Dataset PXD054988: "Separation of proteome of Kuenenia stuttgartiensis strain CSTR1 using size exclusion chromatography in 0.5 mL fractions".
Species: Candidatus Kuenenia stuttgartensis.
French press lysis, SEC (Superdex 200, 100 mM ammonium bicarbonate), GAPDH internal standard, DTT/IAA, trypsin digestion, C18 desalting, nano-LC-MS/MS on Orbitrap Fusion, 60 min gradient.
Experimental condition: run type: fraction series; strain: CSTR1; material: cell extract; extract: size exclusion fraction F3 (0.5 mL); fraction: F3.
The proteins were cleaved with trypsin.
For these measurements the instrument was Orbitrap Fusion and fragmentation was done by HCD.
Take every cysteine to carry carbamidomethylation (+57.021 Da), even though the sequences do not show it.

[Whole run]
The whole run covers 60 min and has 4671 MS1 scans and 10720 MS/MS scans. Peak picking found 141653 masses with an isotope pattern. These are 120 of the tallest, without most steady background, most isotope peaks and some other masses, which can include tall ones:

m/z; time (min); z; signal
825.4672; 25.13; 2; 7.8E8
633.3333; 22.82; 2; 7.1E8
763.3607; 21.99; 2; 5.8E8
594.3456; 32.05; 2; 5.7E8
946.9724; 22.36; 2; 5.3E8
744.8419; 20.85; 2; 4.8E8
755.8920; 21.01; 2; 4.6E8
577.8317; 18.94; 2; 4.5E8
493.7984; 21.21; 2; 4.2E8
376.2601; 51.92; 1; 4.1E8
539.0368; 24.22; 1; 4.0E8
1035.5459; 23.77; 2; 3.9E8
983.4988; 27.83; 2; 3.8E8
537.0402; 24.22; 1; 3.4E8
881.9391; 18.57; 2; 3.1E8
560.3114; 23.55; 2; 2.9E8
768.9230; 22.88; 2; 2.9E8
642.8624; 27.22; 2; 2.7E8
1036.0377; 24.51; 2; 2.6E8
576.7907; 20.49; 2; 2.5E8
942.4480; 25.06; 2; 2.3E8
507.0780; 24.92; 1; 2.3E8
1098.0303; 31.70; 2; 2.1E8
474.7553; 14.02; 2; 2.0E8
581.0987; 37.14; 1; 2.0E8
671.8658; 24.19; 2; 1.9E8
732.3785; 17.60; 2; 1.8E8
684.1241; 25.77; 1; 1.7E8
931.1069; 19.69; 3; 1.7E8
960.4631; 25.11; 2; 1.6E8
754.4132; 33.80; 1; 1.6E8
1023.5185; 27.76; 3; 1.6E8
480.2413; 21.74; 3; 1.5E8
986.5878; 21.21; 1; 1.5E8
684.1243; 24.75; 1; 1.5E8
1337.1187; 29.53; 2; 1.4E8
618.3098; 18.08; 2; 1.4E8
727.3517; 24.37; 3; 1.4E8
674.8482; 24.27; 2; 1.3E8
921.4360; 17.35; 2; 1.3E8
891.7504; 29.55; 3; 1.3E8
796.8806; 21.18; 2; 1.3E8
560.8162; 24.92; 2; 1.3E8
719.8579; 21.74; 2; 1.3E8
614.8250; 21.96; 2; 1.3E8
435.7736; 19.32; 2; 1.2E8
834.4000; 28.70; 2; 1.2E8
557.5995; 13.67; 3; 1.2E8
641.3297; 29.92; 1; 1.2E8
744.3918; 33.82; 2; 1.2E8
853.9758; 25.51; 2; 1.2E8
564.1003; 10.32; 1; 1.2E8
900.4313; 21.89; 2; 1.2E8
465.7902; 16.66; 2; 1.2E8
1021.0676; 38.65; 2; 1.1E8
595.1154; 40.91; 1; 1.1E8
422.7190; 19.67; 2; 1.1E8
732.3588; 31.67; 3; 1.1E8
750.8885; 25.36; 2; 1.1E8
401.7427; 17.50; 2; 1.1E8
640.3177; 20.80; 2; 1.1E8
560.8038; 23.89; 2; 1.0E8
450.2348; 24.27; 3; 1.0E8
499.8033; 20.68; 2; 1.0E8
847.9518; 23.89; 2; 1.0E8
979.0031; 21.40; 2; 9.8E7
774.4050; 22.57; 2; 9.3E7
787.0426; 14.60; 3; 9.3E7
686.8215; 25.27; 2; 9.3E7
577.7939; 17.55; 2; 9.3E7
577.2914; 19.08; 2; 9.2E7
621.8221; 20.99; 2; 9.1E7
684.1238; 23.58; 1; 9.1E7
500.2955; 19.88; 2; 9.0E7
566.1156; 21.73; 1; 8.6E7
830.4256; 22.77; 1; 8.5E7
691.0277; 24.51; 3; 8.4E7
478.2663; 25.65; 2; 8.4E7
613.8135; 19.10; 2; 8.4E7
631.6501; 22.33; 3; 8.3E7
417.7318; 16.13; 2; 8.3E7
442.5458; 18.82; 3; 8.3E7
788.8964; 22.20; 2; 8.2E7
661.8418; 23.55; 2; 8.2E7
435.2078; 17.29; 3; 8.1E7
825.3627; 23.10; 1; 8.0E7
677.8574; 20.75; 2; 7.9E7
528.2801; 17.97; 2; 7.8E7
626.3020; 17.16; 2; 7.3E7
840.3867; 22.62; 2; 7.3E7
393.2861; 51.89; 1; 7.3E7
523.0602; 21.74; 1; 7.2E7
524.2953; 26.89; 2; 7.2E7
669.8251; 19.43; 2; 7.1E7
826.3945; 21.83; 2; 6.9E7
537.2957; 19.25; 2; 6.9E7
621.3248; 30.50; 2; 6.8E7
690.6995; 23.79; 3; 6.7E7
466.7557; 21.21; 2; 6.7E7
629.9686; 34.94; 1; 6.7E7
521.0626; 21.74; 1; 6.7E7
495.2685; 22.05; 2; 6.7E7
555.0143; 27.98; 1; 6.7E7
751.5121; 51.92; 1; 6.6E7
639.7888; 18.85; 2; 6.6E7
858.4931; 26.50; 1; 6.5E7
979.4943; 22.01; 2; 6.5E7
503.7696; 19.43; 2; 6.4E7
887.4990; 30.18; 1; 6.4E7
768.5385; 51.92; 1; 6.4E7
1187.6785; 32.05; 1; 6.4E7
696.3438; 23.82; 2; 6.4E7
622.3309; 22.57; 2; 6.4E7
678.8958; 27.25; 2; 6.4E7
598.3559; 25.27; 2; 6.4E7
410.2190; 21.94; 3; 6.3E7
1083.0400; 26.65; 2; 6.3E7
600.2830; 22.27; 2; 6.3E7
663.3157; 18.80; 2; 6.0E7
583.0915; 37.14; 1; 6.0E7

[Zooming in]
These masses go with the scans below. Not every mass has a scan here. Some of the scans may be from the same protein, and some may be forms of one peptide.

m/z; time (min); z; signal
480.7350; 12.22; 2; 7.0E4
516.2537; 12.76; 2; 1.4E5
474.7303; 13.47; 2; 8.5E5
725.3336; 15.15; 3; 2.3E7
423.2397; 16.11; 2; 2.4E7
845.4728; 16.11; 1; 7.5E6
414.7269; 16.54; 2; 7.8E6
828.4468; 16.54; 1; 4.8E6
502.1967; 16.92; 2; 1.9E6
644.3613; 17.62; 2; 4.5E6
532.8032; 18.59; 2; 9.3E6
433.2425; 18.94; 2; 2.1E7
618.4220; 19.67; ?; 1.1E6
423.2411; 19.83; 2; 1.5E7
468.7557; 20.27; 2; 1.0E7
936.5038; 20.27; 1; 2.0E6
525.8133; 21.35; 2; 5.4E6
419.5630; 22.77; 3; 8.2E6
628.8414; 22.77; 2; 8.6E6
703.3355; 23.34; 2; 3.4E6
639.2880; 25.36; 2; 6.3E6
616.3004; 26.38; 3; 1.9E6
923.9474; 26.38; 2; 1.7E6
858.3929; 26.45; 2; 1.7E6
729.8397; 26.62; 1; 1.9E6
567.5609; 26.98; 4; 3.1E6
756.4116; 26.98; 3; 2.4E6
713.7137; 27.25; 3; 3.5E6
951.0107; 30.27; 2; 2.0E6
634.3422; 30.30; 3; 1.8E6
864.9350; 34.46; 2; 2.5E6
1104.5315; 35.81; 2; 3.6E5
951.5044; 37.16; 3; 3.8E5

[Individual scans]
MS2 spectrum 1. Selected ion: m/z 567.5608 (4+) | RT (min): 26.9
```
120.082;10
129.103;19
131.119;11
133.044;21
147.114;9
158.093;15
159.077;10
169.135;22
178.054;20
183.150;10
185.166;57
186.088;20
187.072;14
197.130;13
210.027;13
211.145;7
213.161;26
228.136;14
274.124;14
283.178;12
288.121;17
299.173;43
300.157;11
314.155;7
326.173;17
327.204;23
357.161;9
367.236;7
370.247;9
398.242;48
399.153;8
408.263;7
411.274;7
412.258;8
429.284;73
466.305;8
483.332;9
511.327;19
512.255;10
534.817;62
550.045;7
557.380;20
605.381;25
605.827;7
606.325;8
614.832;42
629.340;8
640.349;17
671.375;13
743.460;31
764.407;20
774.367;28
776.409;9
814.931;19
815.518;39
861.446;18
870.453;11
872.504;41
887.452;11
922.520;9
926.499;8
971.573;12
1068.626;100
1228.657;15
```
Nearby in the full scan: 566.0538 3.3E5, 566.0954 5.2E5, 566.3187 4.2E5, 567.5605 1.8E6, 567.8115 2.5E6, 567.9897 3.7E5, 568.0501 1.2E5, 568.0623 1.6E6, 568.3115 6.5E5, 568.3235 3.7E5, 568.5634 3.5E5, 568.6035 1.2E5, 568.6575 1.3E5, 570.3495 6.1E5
Assigned peaks: y1-18 = 129.103; Imm-C(cam) = 133.044; y1 = 147.114; int NA-28 = 158.093; int TG = 159.077; int PV-28 = 169.135; a2 = 185.166; int NA = 186.088; int GE = 187.072; int PV = 197.130; b2 = 213.161; int LN = 228.136; int LC = 274.124; int KPG = 283.178; int TGE = 288.121; int LNA = 299.173; int GEL = 300.157; int PVE = 326.173; b3 = 327.204; int CPV = 357.161; a4 = 370.247; b4 = 398.242; y4-18 = 411.274; y4-17 = 412.258; y4 = 429.284; a5 = 483.332; b5 = 511.327; int PVEW = 512.255; y9^2 = 534.817; y5 = 557.380; y10-18^2 = 605.827; y10-18^2+i = 606.325; y10^2 = 614.832; int PVEWK = 640.349; y11^2 = 671.375; y6 = 743.460; y13^2 = 764.407; y14^2 = 814.931; y15-17^2 = 870.453; y7 = 872.504; b9 = 926.499; y8 = 971.573; y9 = 1068.626; y10 = 1228.657
Peptide call: VLNALQTGELCPVEWKPGKK
Match probability: 0.99
Protein: Alkyl hydroperoxide reductase C (KsCSTR_48660, A0A6G7GY51, Kuenenia stuttgartiensis)

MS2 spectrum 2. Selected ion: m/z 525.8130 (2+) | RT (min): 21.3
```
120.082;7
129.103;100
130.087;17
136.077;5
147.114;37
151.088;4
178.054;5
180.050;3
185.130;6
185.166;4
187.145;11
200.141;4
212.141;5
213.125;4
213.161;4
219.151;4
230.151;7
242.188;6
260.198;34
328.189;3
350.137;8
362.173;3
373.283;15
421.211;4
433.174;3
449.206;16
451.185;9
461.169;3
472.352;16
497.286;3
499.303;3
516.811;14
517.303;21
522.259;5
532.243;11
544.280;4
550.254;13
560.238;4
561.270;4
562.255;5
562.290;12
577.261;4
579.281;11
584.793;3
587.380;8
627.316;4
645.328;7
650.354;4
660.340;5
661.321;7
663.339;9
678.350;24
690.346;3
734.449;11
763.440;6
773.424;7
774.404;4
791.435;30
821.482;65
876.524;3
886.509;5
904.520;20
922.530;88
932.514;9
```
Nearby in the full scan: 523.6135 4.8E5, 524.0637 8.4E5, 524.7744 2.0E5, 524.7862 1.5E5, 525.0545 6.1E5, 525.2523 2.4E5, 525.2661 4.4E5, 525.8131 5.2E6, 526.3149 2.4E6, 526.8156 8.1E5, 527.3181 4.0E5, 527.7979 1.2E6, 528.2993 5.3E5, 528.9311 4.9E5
Assigned peaks: Imm-F = 120.082; y1-18 = 129.103; y1-17 = 130.087; y1 = 147.114; int VI-28 = 185.166; b2-18 = 212.141; b2-17 = 213.125; int VI = 213.161; b2 = 230.151; y2-18 = 242.188; y2 = 260.198; int DVI = 328.189; int SFD = 350.137; int FDV = 362.173; y3 = 373.283; int SFDV = 449.206; int TSFD = 451.185; y4 = 472.352; prec-18^2 = 516.811; prec-17^2 = 517.303; b5-18 = 561.270; b5-17 = 562.255; b5 = 579.281; y5 = 587.380; a6 = 650.354; b6-18 = 660.340; b6-17 = 661.321; b6 = 678.350; y6 = 734.449; a7 = 763.440; b7-18 = 773.424; b7-17 = 774.404; b7 = 791.435; y7 = 821.482; a8 = 876.524; b8-18 = 886.509; b8 = 904.520; y8 = 922.530
Peptide call: KTSFDVILK
Match probability: 0.99
Protein: Large ribosomal subunit protein bL12 (rplL, Q1Q129, Kuenenia stuttgartiensis)

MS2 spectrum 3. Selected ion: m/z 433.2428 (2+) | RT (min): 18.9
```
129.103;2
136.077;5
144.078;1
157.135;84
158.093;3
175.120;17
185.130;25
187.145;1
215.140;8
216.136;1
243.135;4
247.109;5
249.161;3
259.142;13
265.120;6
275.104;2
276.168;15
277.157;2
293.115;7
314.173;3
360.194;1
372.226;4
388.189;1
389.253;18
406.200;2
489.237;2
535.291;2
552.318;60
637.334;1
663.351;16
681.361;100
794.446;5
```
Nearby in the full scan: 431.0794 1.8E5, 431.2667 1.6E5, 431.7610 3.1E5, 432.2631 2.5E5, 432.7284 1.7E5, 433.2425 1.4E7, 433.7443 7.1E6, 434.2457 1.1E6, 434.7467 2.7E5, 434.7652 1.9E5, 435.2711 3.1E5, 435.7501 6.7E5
Assigned peaks: Imm-Y = 136.077; a2 = 157.135; y1-17 = 158.093; y1 = 175.120; b2 = 185.130; int IE-28 = 215.140; int IE = 243.135; int TY-18 = 247.109; int YI-28 = 249.161; int TY = 265.120; int YI = 277.157; b3 = 314.173; y4-17 = 535.291; y4 = 552.318; y5-18 = 663.351; y5 = 681.361; y6 = 794.446
Peptide call: AIETYIR
Match probability: 0.80
Other possibilities: AIEYTIR (0.15)
Protein: Large ribosomal subunit protein bL20 (rplT, Q1Q3Z8, Kuenenia stuttgartiensis), if the peptide is right

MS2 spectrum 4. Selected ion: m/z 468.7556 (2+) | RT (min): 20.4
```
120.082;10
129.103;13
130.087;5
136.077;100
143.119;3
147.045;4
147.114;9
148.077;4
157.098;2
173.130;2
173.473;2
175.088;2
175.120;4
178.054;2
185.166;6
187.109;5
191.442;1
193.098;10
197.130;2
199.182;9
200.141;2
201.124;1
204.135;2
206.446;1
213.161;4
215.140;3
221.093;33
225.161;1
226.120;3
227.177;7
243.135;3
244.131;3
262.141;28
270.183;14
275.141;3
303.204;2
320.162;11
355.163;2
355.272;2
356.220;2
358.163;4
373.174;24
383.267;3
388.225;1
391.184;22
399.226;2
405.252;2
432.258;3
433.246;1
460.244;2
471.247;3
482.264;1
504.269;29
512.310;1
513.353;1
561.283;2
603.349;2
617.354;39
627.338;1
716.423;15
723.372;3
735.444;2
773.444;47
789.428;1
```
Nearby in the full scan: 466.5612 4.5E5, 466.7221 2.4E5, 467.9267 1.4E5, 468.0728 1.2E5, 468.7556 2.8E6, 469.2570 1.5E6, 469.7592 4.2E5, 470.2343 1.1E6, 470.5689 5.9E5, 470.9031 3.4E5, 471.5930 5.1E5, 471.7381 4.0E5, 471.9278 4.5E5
Assigned peaks: y1-18 = 129.103; y1-17 = 130.087; Imm-Y = 136.077; y1 = 147.114; int GV = 157.098; int VL-28 = 185.166; a2 = 193.098; int LI-28 = 199.182; int VL = 213.161; int IE-28 = 215.140; b2 = 221.093; int LI = 227.177; int IE = 243.135; y2-18 = 244.131; y2 = 262.141; int GVL = 270.183; b3 = 320.162; int LIE = 356.220; int IED = 358.163; y3-18 = 373.174; int GVLI = 383.267; y3 = 391.184; a4 = 405.252; b4 = 433.246; prec-17^2 = 460.244; int LIED = 471.247; y4 = 504.269; y5 = 617.354; y6 = 716.423; y7 = 773.444
Peptide call: YGVLIEDK
Match probability: 0.99
Protein: Alkyl hydroperoxide reductase C (KsCSTR_48660, A0A6G7GY51, Kuenenia stuttgartiensis)

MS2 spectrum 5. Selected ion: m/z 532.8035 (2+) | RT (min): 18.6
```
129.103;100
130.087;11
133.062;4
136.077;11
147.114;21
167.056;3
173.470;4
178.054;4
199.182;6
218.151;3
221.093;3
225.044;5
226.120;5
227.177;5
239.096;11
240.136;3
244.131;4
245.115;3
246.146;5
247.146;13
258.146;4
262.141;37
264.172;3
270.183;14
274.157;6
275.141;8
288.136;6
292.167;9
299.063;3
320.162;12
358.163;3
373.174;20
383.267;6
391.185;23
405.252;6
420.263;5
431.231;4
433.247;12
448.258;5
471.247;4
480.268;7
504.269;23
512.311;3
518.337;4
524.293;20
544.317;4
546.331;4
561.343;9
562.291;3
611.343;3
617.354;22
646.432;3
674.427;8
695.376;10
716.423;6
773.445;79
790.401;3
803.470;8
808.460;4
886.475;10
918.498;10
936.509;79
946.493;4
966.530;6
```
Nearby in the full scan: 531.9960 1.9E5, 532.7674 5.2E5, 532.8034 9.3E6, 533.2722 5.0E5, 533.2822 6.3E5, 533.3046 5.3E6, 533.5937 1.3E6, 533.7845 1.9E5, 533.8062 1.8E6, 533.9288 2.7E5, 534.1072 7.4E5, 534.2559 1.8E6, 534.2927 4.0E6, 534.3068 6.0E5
Relative to scan 4, the neutral mass is about 128.10 Da heavier. Shared peaks include scan 4's y1, y2, y3, y4, y5, y6 and y7. Moved by the same mass: that scan's b3 to 448.258 (b4 here), b4 to 561.343 (b5 here).
Assigned peaks: y1-18 = 129.103; y1-17 = 130.087; Imm-Y = 136.077; y1 = 147.114; int LI-28 = 199.182; int YG = 221.093; int LI = 227.177; y2-18 = 244.131; y2-17 = 245.115; y2 = 262.141; a2 = 264.172; int GVL = 270.183; b2-18 = 274.157; b2-17 = 275.141; b2 = 292.167; int YGV = 320.162; int IED = 358.163; y3-18 = 373.174; int GVLI = 383.267; y3 = 391.185; a4 = 420.263; b4-17 = 431.231; int YGVL = 433.247; b4 = 448.258; int LIED = 471.247; y4 = 504.269; prec-17^2 = 524.293; b5-17 = 544.317; b5 = 561.343; y5 = 617.354; a6 = 646.432; b6 = 674.427; y6 = 716.423; y7 = 773.445; b7 = 803.470; b8 = 918.498; y8 = 936.509
Peptide call: KYGVLIEDK
Match probability: 0.99
Protein: Alkyl hydroperoxide reductase C (KsCSTR_48660, A0A6G7GY51, Kuenenia stuttgartiensis)

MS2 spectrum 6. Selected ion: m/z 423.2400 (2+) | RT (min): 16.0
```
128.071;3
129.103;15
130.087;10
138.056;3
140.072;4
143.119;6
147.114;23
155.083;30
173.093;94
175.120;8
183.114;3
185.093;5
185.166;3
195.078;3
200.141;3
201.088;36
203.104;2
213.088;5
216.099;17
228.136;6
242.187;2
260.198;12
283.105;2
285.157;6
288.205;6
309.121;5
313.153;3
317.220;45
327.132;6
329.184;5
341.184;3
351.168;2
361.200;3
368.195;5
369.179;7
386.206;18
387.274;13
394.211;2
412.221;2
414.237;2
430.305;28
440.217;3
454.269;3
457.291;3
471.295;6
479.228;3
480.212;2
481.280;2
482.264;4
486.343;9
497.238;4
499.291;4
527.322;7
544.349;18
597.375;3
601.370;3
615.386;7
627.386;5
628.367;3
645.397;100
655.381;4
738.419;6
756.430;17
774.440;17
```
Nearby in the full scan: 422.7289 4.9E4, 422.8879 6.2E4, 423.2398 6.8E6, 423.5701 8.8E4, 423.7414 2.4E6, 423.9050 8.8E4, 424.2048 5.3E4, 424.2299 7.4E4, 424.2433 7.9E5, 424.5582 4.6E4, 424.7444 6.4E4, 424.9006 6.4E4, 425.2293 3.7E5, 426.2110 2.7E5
Assigned peaks: y1-18 = 129.103; y1-17 = 130.087; y1 = 147.114; a2 = 173.093; int NL-28 = 200.141; b2 = 201.088; int TN = 216.099; int NL = 228.136; y2-18 = 242.187; y2 = 260.198; int NLG = 285.157; y3 = 317.220; int TNL = 329.184; int TNLG = 386.206; prec-18^2 = 414.237; y4 = 430.305; y5-17 = 527.322; y5 = 544.349; y6-18 = 627.386; y6-17 = 628.367; y6 = 645.397; y7-18 = 756.430; y7 = 774.440
Peptide call: AETNLGLK
Match probability: 0.99
Protein: Large ribosomal subunit protein bL12 (rplL, Q1Q129, Kuenenia stuttgartiensis)

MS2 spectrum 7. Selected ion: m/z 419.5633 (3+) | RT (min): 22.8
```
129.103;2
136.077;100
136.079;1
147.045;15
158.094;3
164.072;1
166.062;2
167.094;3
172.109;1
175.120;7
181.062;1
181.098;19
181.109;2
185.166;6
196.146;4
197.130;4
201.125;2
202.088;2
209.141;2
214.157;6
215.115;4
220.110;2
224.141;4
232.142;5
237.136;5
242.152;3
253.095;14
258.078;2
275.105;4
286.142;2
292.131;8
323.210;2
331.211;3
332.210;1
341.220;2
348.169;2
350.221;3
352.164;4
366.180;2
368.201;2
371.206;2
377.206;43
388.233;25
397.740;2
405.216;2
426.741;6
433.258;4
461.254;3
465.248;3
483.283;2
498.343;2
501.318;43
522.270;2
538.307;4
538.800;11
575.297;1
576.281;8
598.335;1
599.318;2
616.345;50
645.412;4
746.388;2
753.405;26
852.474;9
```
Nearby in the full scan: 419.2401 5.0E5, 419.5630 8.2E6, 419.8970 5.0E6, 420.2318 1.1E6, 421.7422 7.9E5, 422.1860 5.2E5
Assigned peaks: Imm-Y = 136.077; y1-17 = 158.094; y1 = 175.120; int VH-28 = 209.141; int QL-28 = 214.157; y2-17 = 215.115; y2 = 232.142; int VH = 237.136; int QL = 242.152; int HD = 253.095; b2-17 = 275.105; int DLG = 286.142; b2 = 292.131; y3 = 331.211; int QLV = 341.220; int LVH = 350.221; int VHD = 352.164; int HDL = 366.180; y7-18^2 = 368.201; y4-17 = 371.206; y7^2 = 377.206; y4 = 388.233; b3 = 405.216; y8^2 = 426.741; int LVHD = 465.248; y9^2 = 483.283; y5 = 501.318; y10-18^2 = 538.307; y10-17^2 = 538.800; y6-18 = 598.335; y6-17 = 599.318; y6 = 616.345; y7 = 753.405; y8 = 852.474
Peptide call: YQLVHDLGVGR
Match probability: 0.99
Protein: Alkyl hydroperoxide reductase C (KsCSTR_48660, A0A6G7GY51, Kuenenia stuttgartiensis)

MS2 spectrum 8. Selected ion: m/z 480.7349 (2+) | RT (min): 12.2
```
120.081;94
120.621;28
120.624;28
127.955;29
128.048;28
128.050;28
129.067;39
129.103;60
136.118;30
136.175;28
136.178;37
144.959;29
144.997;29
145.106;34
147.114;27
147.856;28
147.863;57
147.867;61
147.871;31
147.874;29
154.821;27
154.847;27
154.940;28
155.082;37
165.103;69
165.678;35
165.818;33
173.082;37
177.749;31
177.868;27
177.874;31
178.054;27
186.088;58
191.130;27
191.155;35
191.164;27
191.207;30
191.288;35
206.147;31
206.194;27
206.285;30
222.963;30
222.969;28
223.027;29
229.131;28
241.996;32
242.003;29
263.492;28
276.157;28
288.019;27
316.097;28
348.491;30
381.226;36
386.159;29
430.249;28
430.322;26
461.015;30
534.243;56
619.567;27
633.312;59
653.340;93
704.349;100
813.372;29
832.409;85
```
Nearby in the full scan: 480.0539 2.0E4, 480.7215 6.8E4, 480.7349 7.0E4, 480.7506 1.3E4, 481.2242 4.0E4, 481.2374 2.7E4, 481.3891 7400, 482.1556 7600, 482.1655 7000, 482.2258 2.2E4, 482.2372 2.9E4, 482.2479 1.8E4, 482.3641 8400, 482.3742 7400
Assigned peaks: b2 = 129.067; y1-18 = 129.103; y1 = 147.114; b3 = 186.088; y2 = 276.157; y4 = 534.243; y5 = 633.312; y6 = 704.349; y8 = 832.409
Peptide call: GAGAAVEEEK
Match probability: 0.99
Protein: Large ribosomal subunit protein bL12 (rplL, Q1Q129, Kuenenia stuttgartiensis)

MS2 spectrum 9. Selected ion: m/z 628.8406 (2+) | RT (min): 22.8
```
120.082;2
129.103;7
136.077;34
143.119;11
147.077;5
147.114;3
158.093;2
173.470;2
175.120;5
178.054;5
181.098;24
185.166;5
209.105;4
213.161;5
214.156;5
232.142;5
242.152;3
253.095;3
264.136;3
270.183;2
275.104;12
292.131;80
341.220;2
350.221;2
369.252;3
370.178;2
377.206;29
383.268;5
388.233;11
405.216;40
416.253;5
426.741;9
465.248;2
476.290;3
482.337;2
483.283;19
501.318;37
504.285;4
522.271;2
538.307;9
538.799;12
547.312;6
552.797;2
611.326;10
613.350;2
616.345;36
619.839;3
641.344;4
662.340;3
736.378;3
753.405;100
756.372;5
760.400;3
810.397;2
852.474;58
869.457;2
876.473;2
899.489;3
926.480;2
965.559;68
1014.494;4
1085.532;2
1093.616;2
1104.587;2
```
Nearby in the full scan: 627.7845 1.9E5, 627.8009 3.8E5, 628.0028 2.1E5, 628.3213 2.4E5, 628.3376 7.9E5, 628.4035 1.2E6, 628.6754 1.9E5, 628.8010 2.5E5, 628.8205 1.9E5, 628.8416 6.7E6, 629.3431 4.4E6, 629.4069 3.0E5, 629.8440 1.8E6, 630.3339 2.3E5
The same neutral mass as scan 7, at another charge and at about the same time. The peaks in common include that scan's y4, y5, y6, y7, y7^2, y8, y8^2 and y9^2.
Assigned peaks: Imm-Y = 136.077; y1-17 = 158.093; y1 = 175.120; int LV-28 = 185.166; int LV = 213.161; int QL-28 = 214.156; y2 = 232.142; int QL = 242.152; int HD = 253.095; a2 = 264.136; int LGV = 270.183; b2-17 = 275.104; b2 = 292.131; int QLV = 341.220; int LVH = 350.221; b6-17^2 = 370.178; y7^2 = 377.206; y4 = 388.233; b3 = 405.216; y8^2 = 426.741; int LVHD = 465.248; a4 = 476.290; y9^2 = 483.283; y5 = 501.318; b4 = 504.285; y10-18^2 = 538.307; y10-17^2 = 538.799; y10^2 = 547.312; a5 = 613.350; y6 = 616.345; prec-18^2 = 619.839; b5 = 641.344; y7-17 = 736.378; y7 = 753.405; b6 = 756.372; y8 = 852.474; b7 = 869.457; b8 = 926.480; y9 = 965.559; y10 = 1093.616
Peptide call: YQLVHDLGVGR
Match probability: 0.99
Protein: Alkyl hydroperoxide reductase C (KsCSTR_48660, A0A6G7GY51, Kuenenia stuttgartiensis)

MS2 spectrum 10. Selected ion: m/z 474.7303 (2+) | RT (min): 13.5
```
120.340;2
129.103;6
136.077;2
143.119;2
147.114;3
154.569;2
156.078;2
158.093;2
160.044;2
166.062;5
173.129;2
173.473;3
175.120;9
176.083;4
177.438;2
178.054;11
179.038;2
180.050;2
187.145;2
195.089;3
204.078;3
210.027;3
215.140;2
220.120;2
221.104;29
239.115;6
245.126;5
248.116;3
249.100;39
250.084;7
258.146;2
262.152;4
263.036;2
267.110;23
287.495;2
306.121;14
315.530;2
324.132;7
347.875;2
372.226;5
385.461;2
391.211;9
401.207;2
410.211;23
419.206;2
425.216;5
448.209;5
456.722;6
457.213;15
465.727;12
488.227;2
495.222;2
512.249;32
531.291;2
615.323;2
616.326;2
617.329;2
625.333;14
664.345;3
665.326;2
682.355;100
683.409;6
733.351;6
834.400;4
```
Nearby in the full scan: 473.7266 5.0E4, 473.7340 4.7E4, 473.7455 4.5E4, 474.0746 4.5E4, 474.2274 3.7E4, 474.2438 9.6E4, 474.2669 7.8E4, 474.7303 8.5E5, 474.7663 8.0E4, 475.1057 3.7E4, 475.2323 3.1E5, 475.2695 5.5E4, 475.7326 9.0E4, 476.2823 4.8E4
Assigned peaks: Imm-Y = 136.077; y1-17 = 158.093; y1 = 175.120; int HG = 195.089; a2 = 239.115; y2-17 = 245.126; y4-17^2 = 248.116; b2-18 = 249.100; int GIS = 258.146; y2 = 262.152; b2 = 267.110; b3-18 = 306.121; b3 = 324.132; y7-18^2 = 401.207; y7^2 = 410.211; b4-18 = 419.206; y3 = 425.216; prec-18^2 = 465.727; y4-17 = 495.222; y4 = 512.249; y5 = 625.333; y6-18 = 664.345; y6-17 = 665.326; y6 = 682.355
Peptide call: EHGISYSR
Match probability: 0.99
Protein: Large ribosomal subunit protein bL20 (rplT, Q1Q3Z8, Kuenenia stuttgartiensis)

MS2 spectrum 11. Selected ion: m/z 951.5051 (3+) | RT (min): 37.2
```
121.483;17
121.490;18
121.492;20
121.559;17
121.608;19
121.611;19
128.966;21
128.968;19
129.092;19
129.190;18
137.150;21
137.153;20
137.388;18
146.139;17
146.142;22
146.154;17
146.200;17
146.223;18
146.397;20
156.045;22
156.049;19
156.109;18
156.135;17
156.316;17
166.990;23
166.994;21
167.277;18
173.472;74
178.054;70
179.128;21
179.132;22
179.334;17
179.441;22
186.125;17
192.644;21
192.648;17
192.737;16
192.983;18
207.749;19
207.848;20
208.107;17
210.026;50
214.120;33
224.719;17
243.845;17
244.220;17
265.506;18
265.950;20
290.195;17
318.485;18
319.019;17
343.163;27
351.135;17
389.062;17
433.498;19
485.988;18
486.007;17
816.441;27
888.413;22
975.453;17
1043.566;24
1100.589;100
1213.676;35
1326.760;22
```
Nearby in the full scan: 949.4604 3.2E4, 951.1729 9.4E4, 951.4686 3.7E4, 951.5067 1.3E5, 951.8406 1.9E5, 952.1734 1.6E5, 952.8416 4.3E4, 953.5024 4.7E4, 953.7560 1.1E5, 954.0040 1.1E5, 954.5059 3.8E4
Assigned peaks: a2 = 186.125; b2 = 214.120; b3 = 343.163; y6 = 816.441; b8 = 888.413; b9 = 975.453; y8 = 1043.566; y9 = 1100.589; y10 = 1213.676; y11 = 1326.760
Peptide call: NVEPGEYVSPGTPVVIIGNLNDIWLR at M+1
Match probability: 0.90
Protein: Uncharacterized protein (kuste4508, Q1Q5I8, Kuenenia stuttgartiensis)

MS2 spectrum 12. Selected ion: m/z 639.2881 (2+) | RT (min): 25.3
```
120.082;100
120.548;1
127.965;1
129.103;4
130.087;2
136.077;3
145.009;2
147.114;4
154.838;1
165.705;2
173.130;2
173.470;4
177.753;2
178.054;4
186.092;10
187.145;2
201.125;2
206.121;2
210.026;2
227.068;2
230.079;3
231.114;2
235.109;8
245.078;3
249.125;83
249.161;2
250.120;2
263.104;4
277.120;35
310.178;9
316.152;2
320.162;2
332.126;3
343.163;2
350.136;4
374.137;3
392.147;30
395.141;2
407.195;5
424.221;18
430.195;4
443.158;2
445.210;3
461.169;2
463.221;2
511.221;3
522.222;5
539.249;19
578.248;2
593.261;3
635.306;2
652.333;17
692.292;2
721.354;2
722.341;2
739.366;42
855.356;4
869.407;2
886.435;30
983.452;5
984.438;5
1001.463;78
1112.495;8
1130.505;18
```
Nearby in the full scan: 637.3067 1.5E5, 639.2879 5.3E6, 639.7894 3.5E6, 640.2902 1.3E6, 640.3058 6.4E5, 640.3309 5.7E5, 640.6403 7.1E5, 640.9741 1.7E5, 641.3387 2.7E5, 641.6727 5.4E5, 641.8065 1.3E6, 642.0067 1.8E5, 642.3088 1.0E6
Assigned peaks: Imm-F = 120.082; y1-18 = 129.103; y1-17 = 130.087; Imm-Y = 136.077; y1 = 147.114; int SL-28 = 173.130; int SL = 201.125; int ED-18 = 227.068; int DN = 230.079; int FS = 235.109; int ED = 245.078; a2 = 249.125; int DF = 263.104; b2 = 277.120; y2 = 310.178; int SLD = 316.152; int DFS-18 = 332.126; int LDN = 343.163; int DFS = 350.136; b3-18 = 374.137; b3 = 392.147; y3-17 = 407.195; y3 = 424.221; int SLDN = 430.195; int DFSL = 463.221; y4-17 = 522.222; y4 = 539.249; y5-17 = 635.306; y5 = 652.333; y6-18 = 721.354; y6-17 = 722.341; y6 = 739.366; y7-17 = 869.407; y7 = 886.435; y8-18 = 983.452; y8-17 = 984.438; y8 = 1001.463; y9-18 = 1112.495; y9 = 1130.505
Peptide call: FEDFSLDNYK
Match probability: 0.99
Protein: Alkyl hydroperoxide reductase C (KsCSTR_48660, A0A6G7GY51, Kuenenia stuttgartiensis)

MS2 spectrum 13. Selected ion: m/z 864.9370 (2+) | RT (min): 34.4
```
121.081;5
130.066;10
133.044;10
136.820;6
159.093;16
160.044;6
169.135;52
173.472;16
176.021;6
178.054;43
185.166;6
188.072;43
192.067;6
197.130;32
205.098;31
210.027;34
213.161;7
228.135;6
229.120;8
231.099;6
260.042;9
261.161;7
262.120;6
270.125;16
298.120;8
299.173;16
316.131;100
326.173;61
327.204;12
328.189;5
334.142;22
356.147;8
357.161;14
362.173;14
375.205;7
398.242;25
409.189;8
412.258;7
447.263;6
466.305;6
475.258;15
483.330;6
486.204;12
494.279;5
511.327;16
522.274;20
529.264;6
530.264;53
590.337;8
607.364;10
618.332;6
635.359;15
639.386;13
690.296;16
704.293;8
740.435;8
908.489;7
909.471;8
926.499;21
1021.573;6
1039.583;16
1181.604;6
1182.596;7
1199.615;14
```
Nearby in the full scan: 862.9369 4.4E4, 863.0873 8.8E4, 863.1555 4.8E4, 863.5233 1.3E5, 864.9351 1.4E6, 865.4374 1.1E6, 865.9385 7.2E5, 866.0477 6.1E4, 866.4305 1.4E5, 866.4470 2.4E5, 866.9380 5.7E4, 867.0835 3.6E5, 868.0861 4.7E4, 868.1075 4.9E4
Against scan 1, the neutral mass is about 538.35 Da lighter. Shared peaks include scan 1's b2, b3, b4, b5 and b9. Shifted by that mass: that scan's y7 to 334.142 (y2 here), y9 to 530.264 (y4 here), y10 to 690.296 (y5 here).
Assigned peaks: Imm-C(cam) = 133.044; Imm-W = 159.093; int PV-28 = 169.135; a2 = 185.166; int PV = 197.130; y1 = 205.098; b2 = 213.161; int LN = 228.135; int VE = 229.120; int LNA = 299.173; y2-18 = 316.131; int PVE = 326.173; b3 = 327.204; y2 = 334.142; int CPV = 357.161; b4 = 398.242; int LNAL = 412.258; a5 = 483.330; int CPVE = 486.204; b5 = 511.327; y4 = 530.264; b6 = 639.386; y5 = 690.296; b7 = 740.435; b9-18 = 908.489; b9-17 = 909.471; b9 = 926.499; b10-18 = 1021.573; b10 = 1039.583; b11-18 = 1181.604; b11-17 = 1182.596; b11 = 1199.615
Peptide call: VLNALQTGELCPVEW
Match probability: 0.99
Protein: Alkyl hydroperoxide reductase C (KsCSTR_48660, A0A6G7GY51, Kuenenia stuttgartiensis)

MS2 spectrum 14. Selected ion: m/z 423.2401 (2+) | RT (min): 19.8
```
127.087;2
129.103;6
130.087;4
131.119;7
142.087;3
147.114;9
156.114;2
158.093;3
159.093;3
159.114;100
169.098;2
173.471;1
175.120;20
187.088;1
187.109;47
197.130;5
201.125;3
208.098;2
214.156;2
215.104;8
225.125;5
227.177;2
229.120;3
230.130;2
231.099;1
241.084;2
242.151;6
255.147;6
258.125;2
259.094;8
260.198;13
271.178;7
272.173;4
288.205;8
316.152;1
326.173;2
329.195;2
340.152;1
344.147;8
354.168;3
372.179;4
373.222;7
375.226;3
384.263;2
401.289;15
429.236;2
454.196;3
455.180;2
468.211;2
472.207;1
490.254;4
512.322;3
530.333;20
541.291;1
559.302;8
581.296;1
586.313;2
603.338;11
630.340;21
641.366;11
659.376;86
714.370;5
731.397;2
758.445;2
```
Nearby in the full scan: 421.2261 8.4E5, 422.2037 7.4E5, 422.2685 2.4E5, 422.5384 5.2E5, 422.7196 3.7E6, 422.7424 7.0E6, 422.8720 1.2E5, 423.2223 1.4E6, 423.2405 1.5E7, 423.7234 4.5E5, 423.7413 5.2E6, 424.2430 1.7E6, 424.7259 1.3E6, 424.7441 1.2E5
Assigned peaks: y1-17 = 158.093; a2 = 159.114; b2-18 = 169.098; y1 = 175.120; b2 = 187.109; int VE-28 = 201.125; int IL = 227.177; int VE = 229.120; int EE-28 = 231.099; int EE-18 = 241.084; int EE = 259.094; y2-17 = 271.178; y2 = 288.205; b3 = 316.152; int EEI-18 = 354.168; int EEI = 372.179; y3-17 = 384.263; y3 = 401.289; y4-18 = 512.322; y4 = 530.333; y5-18 = 641.366; y5 = 659.376; y6 = 758.445
Peptide call: SVEEILR
Match probability: 0.99
Protein: Alkyl hydroperoxide reductase C (KsCSTR_48660, A0A6G7GY51, Kuenenia stuttgartiensis)

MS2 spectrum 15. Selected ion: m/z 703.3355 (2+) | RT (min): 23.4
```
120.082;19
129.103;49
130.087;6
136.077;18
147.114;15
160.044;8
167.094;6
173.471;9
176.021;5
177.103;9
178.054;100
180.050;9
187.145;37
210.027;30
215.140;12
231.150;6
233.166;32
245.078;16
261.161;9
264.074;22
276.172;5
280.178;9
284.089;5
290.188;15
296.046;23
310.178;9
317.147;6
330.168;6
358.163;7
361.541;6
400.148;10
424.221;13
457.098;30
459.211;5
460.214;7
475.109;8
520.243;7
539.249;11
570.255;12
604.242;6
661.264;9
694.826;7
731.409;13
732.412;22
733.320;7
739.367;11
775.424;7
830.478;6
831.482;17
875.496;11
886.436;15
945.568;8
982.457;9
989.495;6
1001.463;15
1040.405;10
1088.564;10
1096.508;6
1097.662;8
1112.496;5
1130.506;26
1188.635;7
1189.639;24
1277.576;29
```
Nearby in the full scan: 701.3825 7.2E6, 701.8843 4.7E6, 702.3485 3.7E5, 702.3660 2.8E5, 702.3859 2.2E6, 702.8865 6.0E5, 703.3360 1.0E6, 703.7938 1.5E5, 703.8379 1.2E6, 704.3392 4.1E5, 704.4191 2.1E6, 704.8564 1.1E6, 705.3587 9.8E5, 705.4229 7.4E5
Relative to scan 12, this peptide measures about 128.09 Da heavier. Shared peaks include that scan's y1, y2, y3, y4, y6, y7, y8 and y9. Moved by the same mass: scan 12's b3 to 520.243 (b4 here).
Assigned peaks: Imm-F = 120.082; y1-18 = 129.103; y1-17 = 130.087; Imm-Y = 136.077; y1 = 147.114; b2 = 276.172; y2 = 310.178; y3 = 424.221; b4 = 520.243; y4 = 539.249; prec-17^2 = 694.826; y6 = 739.367; y7 = 886.436; b8 = 982.457; y8 = 1001.463; b9 = 1096.508; y9-18 = 1112.496; y9 = 1130.506; y10 = 1277.576
Peptide call: KFEDFSLDNYK
Match probability: 0.99
Protein: Alkyl hydroperoxide reductase C (KsCSTR_48660, A0A6G7GY51, Kuenenia stuttgartiensis)

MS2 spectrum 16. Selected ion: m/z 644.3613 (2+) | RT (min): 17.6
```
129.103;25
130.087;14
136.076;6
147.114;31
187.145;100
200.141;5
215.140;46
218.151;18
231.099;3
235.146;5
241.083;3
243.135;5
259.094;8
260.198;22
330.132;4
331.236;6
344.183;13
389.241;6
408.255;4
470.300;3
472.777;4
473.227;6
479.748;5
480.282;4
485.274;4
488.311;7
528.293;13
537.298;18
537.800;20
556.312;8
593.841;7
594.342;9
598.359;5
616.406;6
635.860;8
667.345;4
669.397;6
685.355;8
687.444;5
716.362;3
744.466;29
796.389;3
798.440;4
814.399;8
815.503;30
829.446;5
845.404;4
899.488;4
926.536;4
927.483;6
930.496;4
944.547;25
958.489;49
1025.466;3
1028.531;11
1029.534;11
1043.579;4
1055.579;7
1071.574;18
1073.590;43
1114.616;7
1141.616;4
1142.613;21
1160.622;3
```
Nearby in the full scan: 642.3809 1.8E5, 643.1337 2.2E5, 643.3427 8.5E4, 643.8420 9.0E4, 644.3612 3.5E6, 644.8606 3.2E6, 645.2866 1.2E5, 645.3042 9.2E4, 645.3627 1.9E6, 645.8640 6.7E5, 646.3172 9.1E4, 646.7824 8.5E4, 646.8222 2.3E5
Assigned peaks: y1-18 = 129.103; y1-17 = 130.087; y1 = 147.114; a2 = 187.145; int AK = 200.141; b2 = 215.140; int EE-28 = 231.099; int EE-18 = 241.083; int LE = 243.135; int EE = 259.094; y2 = 260.198; int EEA = 330.132; b3 = 344.183; y3 = 389.241; y8^2 = 408.255; y4-18 = 470.300; y9^2 = 472.777; b4 = 473.227; y4 = 488.311; y10-18^2 = 528.293; y10^2 = 537.298; y10^2+i = 537.800; y11^2 = 593.841; y11^2+i = 594.342; y5 = 616.406; y6 = 687.444; y7 = 744.466; y8 = 815.503; b9 = 899.488; y9-18 = 926.536; y9 = 944.547; b10 = 1028.531; b10+i = 1029.534; y10-18 = 1055.579; y10 = 1073.590; b11 = 1141.616
Peptide call: TLEEAGAKVEIK
Match probability: 0.99
Protein: Large ribosomal subunit protein bL12 (rplL, Q1Q129, Kuenenia stuttgartiensis)
Another precursor seems to contribute: ITDRETLEIAK, charge 2, m/z 644.86; its peaks: y2 = 218.151; y3 = 331.236; b6 = 716.362; b7 = 829.446; b8 = 958.489; b9 = 1071.574; b10 = 1142.613

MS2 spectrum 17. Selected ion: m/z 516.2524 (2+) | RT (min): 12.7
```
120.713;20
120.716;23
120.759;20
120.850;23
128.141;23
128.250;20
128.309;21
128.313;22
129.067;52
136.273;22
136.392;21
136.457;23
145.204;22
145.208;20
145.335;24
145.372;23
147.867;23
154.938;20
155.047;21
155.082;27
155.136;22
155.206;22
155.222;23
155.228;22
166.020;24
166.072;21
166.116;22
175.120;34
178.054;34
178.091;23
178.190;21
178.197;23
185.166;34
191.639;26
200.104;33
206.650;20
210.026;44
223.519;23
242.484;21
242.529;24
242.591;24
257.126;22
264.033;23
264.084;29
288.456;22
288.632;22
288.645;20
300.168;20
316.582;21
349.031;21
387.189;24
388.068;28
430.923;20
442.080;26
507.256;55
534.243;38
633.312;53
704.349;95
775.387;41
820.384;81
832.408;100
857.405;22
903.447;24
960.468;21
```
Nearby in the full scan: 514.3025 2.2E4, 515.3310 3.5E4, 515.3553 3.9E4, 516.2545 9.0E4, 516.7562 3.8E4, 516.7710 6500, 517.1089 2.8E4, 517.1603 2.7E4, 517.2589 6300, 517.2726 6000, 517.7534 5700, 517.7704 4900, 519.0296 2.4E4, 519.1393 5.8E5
Relative to scan 8, this peptide measures about 71.03 Da heavier. The peaks in common include that scan's y4, y5, y6 and y8. Shifted by that mass: that scan's b2 to 200.104 (b3 here), b3 to 257.126 (b4 here).
Assigned peaks: b2 = 129.067; b3 = 200.104; b4 = 257.126; y3-18 = 387.189; prec-18^2 = 507.256; y4 = 534.243; y5 = 633.312; y6 = 704.349; y7 = 775.387; y8 = 832.408; y9 = 903.447; y10 = 960.468
Peptide call: AGAGAAVEEEK
Match probability: 0.99
Protein: Large ribosomal subunit protein bL12 (rplL, Q1Q129, Kuenenia stuttgartiensis)

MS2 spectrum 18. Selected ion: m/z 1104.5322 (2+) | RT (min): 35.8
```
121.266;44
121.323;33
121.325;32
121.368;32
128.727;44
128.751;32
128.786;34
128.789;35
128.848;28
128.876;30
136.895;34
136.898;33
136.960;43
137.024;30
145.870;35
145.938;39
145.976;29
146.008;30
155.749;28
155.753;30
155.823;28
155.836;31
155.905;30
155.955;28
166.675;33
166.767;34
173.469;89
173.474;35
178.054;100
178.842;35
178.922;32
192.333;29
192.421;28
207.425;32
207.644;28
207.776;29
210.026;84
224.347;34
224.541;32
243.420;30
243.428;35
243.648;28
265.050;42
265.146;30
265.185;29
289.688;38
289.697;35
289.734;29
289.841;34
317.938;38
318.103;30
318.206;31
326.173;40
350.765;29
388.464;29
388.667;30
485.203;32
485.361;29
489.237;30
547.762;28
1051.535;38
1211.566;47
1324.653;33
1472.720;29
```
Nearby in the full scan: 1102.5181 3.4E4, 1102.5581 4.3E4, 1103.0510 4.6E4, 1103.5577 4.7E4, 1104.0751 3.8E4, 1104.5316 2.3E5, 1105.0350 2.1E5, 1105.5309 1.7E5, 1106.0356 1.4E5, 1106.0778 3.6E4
Assigned peaks: b4 = 489.237; y9 = 1051.535; y10 = 1211.566; y11 = 1324.653
Peptide call: YPLDFTFICPTEITEFSK
Match probability: 0.60
Protein: Alkyl hydroperoxide reductase C (KsCSTR_48660, A0A6G7GY51, Kuenenia stuttgartiensis), if the peptide is right

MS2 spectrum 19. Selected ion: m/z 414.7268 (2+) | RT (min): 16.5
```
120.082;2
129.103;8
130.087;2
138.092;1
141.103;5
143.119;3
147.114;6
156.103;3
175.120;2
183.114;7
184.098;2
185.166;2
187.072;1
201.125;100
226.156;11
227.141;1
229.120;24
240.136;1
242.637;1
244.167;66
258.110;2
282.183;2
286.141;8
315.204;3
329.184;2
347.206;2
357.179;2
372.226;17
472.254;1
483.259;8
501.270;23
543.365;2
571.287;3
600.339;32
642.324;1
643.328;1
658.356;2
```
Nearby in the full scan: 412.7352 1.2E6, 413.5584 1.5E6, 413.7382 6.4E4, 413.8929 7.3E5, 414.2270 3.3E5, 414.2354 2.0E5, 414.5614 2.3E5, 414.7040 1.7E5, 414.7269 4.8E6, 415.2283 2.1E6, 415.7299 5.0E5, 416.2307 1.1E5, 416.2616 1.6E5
Assigned peaks: y1-18 = 129.103; y1-17 = 130.087; y1 = 147.114; int EG = 187.072; a2 = 201.125; y2-18 = 226.156; y2-17 = 227.141; b2 = 229.120; y2 = 244.167; int EGA = 258.110; int VEG = 286.141; y3 = 315.204; int VEGA = 357.179; y4 = 372.226; y5-18 = 483.259; y5 = 501.270; y6 = 600.339
Peptide call: DLVEGAPK
Match probability: 0.99
Protein: Large ribosomal subunit protein bL12 (rplL, Q1Q129, Kuenenia stuttgartiensis)

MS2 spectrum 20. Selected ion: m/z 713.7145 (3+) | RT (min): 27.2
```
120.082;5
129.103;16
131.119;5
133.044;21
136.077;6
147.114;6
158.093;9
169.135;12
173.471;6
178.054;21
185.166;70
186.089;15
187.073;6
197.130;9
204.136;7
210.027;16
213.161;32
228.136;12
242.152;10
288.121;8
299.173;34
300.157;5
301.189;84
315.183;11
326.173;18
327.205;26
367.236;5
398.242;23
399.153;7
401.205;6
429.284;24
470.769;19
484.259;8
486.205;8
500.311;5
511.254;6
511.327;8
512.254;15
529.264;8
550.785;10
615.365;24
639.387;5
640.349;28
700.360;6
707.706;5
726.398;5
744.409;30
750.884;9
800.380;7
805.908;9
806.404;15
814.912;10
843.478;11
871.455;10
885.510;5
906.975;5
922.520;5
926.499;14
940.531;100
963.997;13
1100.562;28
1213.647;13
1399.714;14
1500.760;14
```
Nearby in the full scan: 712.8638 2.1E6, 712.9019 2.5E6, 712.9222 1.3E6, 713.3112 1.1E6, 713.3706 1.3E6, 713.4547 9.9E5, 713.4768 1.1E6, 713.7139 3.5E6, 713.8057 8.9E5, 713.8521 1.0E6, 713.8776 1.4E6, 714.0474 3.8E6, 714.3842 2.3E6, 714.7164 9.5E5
Compared with scan 1, this peptide measures about 128.09 Da lighter. Recurring here: that scan's b2, b3, b4, b5, b9 and y1. Moved by the same mass: scan 1's y4 to 301.189 (y3 here), y5 to 429.284 (y4 here), y6 to 615.365 (y5 here), y7 to 744.409 (y6 here), y8 to 843.478 (y7 here).
Assigned peaks: y1-18 = 129.103; Imm-C(cam) = 133.044; y1 = 147.114; int NA-28 = 158.093; int PV-28 = 169.135; a2 = 185.166; int NA = 186.089; int GE = 187.073; int PV = 197.130; y2 = 204.136; b2 = 213.161; int LN = 228.136; int LQ = 242.152; int TGE = 288.121; int LNA = 299.173; int GEL = 300.157; y3 = 301.189; int WK = 315.183; int PVE = 326.173; b3 = 327.205; b4 = 398.242; int TGEL = 401.205; y4 = 429.284; y8^2 = 470.769; int CPVE = 486.205; b5 = 511.327; int PVEW = 512.254; y9^2 = 550.785; y5 = 615.365; b6 = 639.387; int PVEWK = 640.349; y12^2 = 700.360; y6-18 = 726.398; y6 = 744.409; y13^2 = 750.884; y14-18^2 = 805.908; y14-17^2 = 806.404; y14^2 = 814.912; y7 = 843.478; y15^2 = 871.455; y16^2 = 906.975; y8-18 = 922.520; b9 = 926.499; y8 = 940.531; y17^2 = 963.997; y9 = 1100.562; y10 = 1213.647; y12 = 1399.714; y13 = 1500.760
Peptide call: VLNALQTGELCPVEWKPGK
Match probability: 0.99
Protein: Alkyl hydroperoxide reductase C (KsCSTR_48660, A0A6G7GY51, Kuenenia stuttgartiensis)

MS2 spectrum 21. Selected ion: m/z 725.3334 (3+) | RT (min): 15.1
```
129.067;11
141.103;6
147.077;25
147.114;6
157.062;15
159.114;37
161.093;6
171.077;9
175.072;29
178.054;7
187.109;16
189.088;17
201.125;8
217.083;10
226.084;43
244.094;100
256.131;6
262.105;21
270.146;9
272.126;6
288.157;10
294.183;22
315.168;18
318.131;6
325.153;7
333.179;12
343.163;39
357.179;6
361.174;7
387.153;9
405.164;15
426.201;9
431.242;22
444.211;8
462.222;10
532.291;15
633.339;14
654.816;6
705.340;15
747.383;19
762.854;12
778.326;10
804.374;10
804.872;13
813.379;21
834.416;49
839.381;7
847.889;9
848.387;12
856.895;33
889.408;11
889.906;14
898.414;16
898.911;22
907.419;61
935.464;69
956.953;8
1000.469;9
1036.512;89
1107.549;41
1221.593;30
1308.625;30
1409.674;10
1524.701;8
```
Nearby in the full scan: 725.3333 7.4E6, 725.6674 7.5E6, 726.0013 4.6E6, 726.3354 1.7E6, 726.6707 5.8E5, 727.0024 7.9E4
Assigned peaks: no assignments
Peptide call: no confident match

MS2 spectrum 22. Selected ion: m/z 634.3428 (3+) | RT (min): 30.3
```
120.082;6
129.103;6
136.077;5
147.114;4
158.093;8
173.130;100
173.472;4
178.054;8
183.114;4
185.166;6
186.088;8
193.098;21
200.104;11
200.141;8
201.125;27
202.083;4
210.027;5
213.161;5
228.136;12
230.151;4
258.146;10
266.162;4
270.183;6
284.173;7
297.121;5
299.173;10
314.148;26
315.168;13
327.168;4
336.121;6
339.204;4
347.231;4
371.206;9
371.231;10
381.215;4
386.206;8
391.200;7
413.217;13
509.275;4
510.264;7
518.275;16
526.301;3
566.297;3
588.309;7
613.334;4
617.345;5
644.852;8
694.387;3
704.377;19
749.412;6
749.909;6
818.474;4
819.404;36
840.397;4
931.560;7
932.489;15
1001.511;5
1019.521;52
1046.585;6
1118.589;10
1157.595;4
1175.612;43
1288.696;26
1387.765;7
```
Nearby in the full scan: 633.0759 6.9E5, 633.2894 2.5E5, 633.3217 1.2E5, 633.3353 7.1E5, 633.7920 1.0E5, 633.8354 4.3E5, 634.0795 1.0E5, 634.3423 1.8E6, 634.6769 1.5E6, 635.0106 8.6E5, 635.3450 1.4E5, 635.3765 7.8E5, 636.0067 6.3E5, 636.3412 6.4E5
Assigned peaks: Imm-F = 120.082; y1-18 = 129.103; y1 = 147.114; int NA-28 = 158.093; a2 = 173.130; b2-18 = 183.114; int VL-28 = 185.166; int NA = 186.088; int AQ = 200.104; int LN-28 = 200.141; b2 = 201.125; int VL = 213.161; int LN = 228.136; y2-18 = 266.162; int VLG = 270.183; y2 = 284.173; int LNA = 299.173; int NAQ = 314.148; b3 = 315.168; y3 = 371.206; b4 = 386.206; int NAQV = 413.217; y9^2 = 510.264; y4 = 518.275; y11^2 = 588.309; b6 = 613.334; y5 = 617.345; y12^2 = 644.852; y13^2 = 694.387; y6 = 704.377; y14-18^2 = 749.412; y14-17^2 = 749.909; y7 = 819.404; y8 = 932.489; y9-18 = 1001.511; y9 = 1019.521; y10 = 1118.589; y11-18 = 1157.595; y11 = 1175.612; y12 = 1288.696; y13 = 1387.765
Peptide call: SLNAQVLGVSIDSVFSHK
Match probability: 0.99
Protein: Alkyl hydroperoxide reductase C (KsCSTR_48660, A0A6G7GY51, Kuenenia stuttgartiensis)

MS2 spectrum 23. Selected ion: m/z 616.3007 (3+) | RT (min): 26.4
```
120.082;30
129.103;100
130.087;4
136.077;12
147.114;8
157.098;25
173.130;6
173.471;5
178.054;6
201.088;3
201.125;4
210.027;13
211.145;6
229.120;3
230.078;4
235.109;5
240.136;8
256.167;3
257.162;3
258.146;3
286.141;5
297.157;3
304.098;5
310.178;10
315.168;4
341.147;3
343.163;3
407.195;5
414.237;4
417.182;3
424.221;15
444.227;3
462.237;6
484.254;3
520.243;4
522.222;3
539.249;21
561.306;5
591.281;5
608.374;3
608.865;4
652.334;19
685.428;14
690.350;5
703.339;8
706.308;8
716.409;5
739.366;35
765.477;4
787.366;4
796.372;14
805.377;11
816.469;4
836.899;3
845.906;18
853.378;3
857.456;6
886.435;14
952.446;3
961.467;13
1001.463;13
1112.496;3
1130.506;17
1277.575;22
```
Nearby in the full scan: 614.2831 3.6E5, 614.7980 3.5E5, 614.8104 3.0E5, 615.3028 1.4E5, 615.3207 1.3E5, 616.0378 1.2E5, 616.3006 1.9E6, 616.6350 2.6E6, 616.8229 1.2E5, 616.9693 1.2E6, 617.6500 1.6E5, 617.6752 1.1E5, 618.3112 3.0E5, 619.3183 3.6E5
Against scan 15, this peptide measures about 441.22 Da heavier. Recurring here: that scan's y2, y3, y4, y6, y7, y8, y9 and y10. Shifted by that mass: scan 15's b4 to 961.467 (b9 here).
Assigned peaks: Imm-F = 120.082; a2 = 129.103; y1-17 = 130.087; Imm-Y = 136.077; y1 = 147.114; b2 = 157.098; int SL-28 = 173.130; int SL = 201.125; int LD = 229.120; int DN = 230.078; int FS = 235.109; int EK-18 = 240.136; b3 = 256.167; int EK = 258.146; int VGE = 286.141; int GEK-18 = 297.157; y2 = 310.178; int GEK = 315.168; int LDN = 343.163; y3-17 = 407.195; int VGEK = 414.237; y3 = 424.221; int GEKF = 462.237; int KFED = 520.243; y4-17 = 522.222; y4 = 539.249; y5 = 652.334; y11^2 = 703.339; y6 = 739.366; y13-18^2 = 787.366; y13^2 = 796.372; y14-18^2 = 836.899; y14^2 = 845.906; y7 = 886.435; b9 = 961.467; y8 = 1001.463; y9-18 = 1112.496; y9 = 1130.506; y10 = 1277.575
Peptide call: GVVGEKFEDFSLDNYK
Match probability: 0.99
Protein: Alkyl hydroperoxide reductase C (KsCSTR_48660, A0A6G7GY51, Kuenenia stuttgartiensis)

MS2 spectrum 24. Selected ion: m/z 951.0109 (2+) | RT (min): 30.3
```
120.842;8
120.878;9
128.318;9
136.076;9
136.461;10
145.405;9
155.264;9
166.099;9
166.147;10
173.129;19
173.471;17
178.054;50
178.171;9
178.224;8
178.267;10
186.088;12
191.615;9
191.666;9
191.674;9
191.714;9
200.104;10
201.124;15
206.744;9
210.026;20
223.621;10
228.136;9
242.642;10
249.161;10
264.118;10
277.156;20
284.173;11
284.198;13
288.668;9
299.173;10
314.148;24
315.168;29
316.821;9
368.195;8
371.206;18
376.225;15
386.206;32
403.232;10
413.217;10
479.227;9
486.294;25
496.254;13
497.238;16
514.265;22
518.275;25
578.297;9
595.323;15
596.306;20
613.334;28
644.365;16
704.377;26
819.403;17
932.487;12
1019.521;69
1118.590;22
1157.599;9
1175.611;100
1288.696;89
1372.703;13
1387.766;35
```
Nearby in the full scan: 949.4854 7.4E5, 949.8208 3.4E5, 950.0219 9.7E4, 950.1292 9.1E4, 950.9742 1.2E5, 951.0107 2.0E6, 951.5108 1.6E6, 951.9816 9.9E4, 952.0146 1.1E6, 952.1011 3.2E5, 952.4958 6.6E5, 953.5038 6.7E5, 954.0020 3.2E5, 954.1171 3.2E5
The same neutral mass as scan 22, at another charge and at about the same time. Shared peaks include scan 22's y6, y7, y8, y9, y10, y11, y12 and y13.
Assigned peaks: a2 = 173.129; int NA = 186.088; int AQ = 200.104; b2 = 201.124; int LN = 228.136; y2 = 284.173; int LNA = 299.173; int NAQ = 314.148; b3 = 315.168; b4-18 = 368.195; y3 = 371.206; b4 = 386.206; int NAQV = 413.217; b5-18 = 496.254; b5-17 = 497.238; b5 = 514.265; y4 = 518.275; b6-18 = 595.323; b6-17 = 596.306; b6 = 613.334; y6 = 704.377; y7 = 819.403; y8 = 932.487; y9 = 1019.521; y10 = 1118.590; y11-18 = 1157.599; y11 = 1175.611; y12 = 1288.696; y13 = 1387.766
Peptide call: SLNAQVLGVSIDSVFSHK
Match probability: 0.99
Protein: Alkyl hydroperoxide reductase C (KsCSTR_48660, A0A6G7GY51, Kuenenia stuttgartiensis)

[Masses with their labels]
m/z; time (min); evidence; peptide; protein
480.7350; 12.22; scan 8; GAGAAVEEEK; rplL
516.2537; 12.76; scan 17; AGAGAAVEEEK; rplL
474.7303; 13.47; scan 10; EHGISYSR; rplT
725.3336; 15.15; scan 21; unknown; -
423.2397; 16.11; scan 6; AETNLGLK; rplL
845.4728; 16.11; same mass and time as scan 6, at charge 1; AETNLGLK; rplL
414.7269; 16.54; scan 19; DLVEGAPK; rplL
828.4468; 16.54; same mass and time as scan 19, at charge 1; DLVEGAPK; rplL
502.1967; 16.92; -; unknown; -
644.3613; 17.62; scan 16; TLEEAGAKVEIK; rplL
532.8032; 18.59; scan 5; KYGVLIEDK; Alkyl hydroperoxide reductase C (A0A6G7GY51)
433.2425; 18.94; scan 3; AIETYIR (uncertain); rplT, if the peptide is right
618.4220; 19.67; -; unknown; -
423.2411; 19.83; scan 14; SVEEILR; Alkyl hydroperoxide reductase C (A0A6G7GY51)
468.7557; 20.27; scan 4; YGVLIEDK; Alkyl hydroperoxide reductase C (A0A6G7GY51)
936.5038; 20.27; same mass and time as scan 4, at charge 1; YGVLIEDK; Alkyl hydroperoxide reductase C (A0A6G7GY51)
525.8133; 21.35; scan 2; KTSFDVILK; rplL
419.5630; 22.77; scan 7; YQLVHDLGVGR; Alkyl hydroperoxide reductase C (A0A6G7GY51)
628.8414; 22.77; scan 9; YQLVHDLGVGR; Alkyl hydroperoxide reductase C (A0A6G7GY51)
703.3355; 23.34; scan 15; KFEDFSLDNYK; Alkyl hydroperoxide reductase C (A0A6G7GY51)
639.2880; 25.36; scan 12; FEDFSLDNYK; Alkyl hydroperoxide reductase C (A0A6G7GY51)
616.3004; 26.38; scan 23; GVVGEKFEDFSLDNYK; Alkyl hydroperoxide reductase C (A0A6G7GY51)
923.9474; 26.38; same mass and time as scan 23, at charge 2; GVVGEKFEDFSLDNYK; Alkyl hydroperoxide reductase C (A0A6G7GY51)
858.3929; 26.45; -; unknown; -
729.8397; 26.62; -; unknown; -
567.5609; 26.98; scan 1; VLNALQTGELCPVEWKPGKK; Alkyl hydroperoxide reductase C (A0A6G7GY51)
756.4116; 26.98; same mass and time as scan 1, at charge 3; VLNALQTGELCPVEWKPGKK; Alkyl hydroperoxide reductase C (A0A6G7GY51)
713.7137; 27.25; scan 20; VLNALQTGELCPVEWKPGK; Alkyl hydroperoxide reductase C (A0A6G7GY51)
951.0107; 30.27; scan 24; SLNAQVLGVSIDSVFSHK; Alkyl hydroperoxide reductase C (A0A6G7GY51)
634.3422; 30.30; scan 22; SLNAQVLGVSIDSVFSHK; Alkyl hydroperoxide reductase C (A0A6G7GY51)
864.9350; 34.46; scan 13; VLNALQTGELCPVEW; Alkyl hydroperoxide reductase C (A0A6G7GY51)
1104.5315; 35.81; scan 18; YPLDFTFICPTEITEFSK (uncertain); Alkyl hydroperoxide reductase C (A0A6G7GY51), if the peptide is right
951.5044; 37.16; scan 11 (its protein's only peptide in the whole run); NVEPGEYVSPGTPVVIIGNLNDIWLR at M+1; Uncharacterized protein (Q1Q5I8) (rests on one peptide)

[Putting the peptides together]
- Scans 1, 4, 5, 7, 9, 12, 13, 14, 15, 20, 22, 23 and 24: 11 peptides of Alkyl hydroperoxide reductase C (KsCSTR_48660, A0A6G7GY51, Kuenenia stuttgartiensis). These scans cover residues 16-31, 64-81, 105-113 and 131-168 of its 173 residues. Scan 18 may belong here too.
- Scans 2, 6, 8, 16, 17 and 19: 6 peptides of Large ribosomal subunit protein bL12 (rplL, Q1Q129, Kuenenia stuttgartiensis). These scans cover residues 59-77, 92-99, 103-110 and 127-138 of its 138 residues.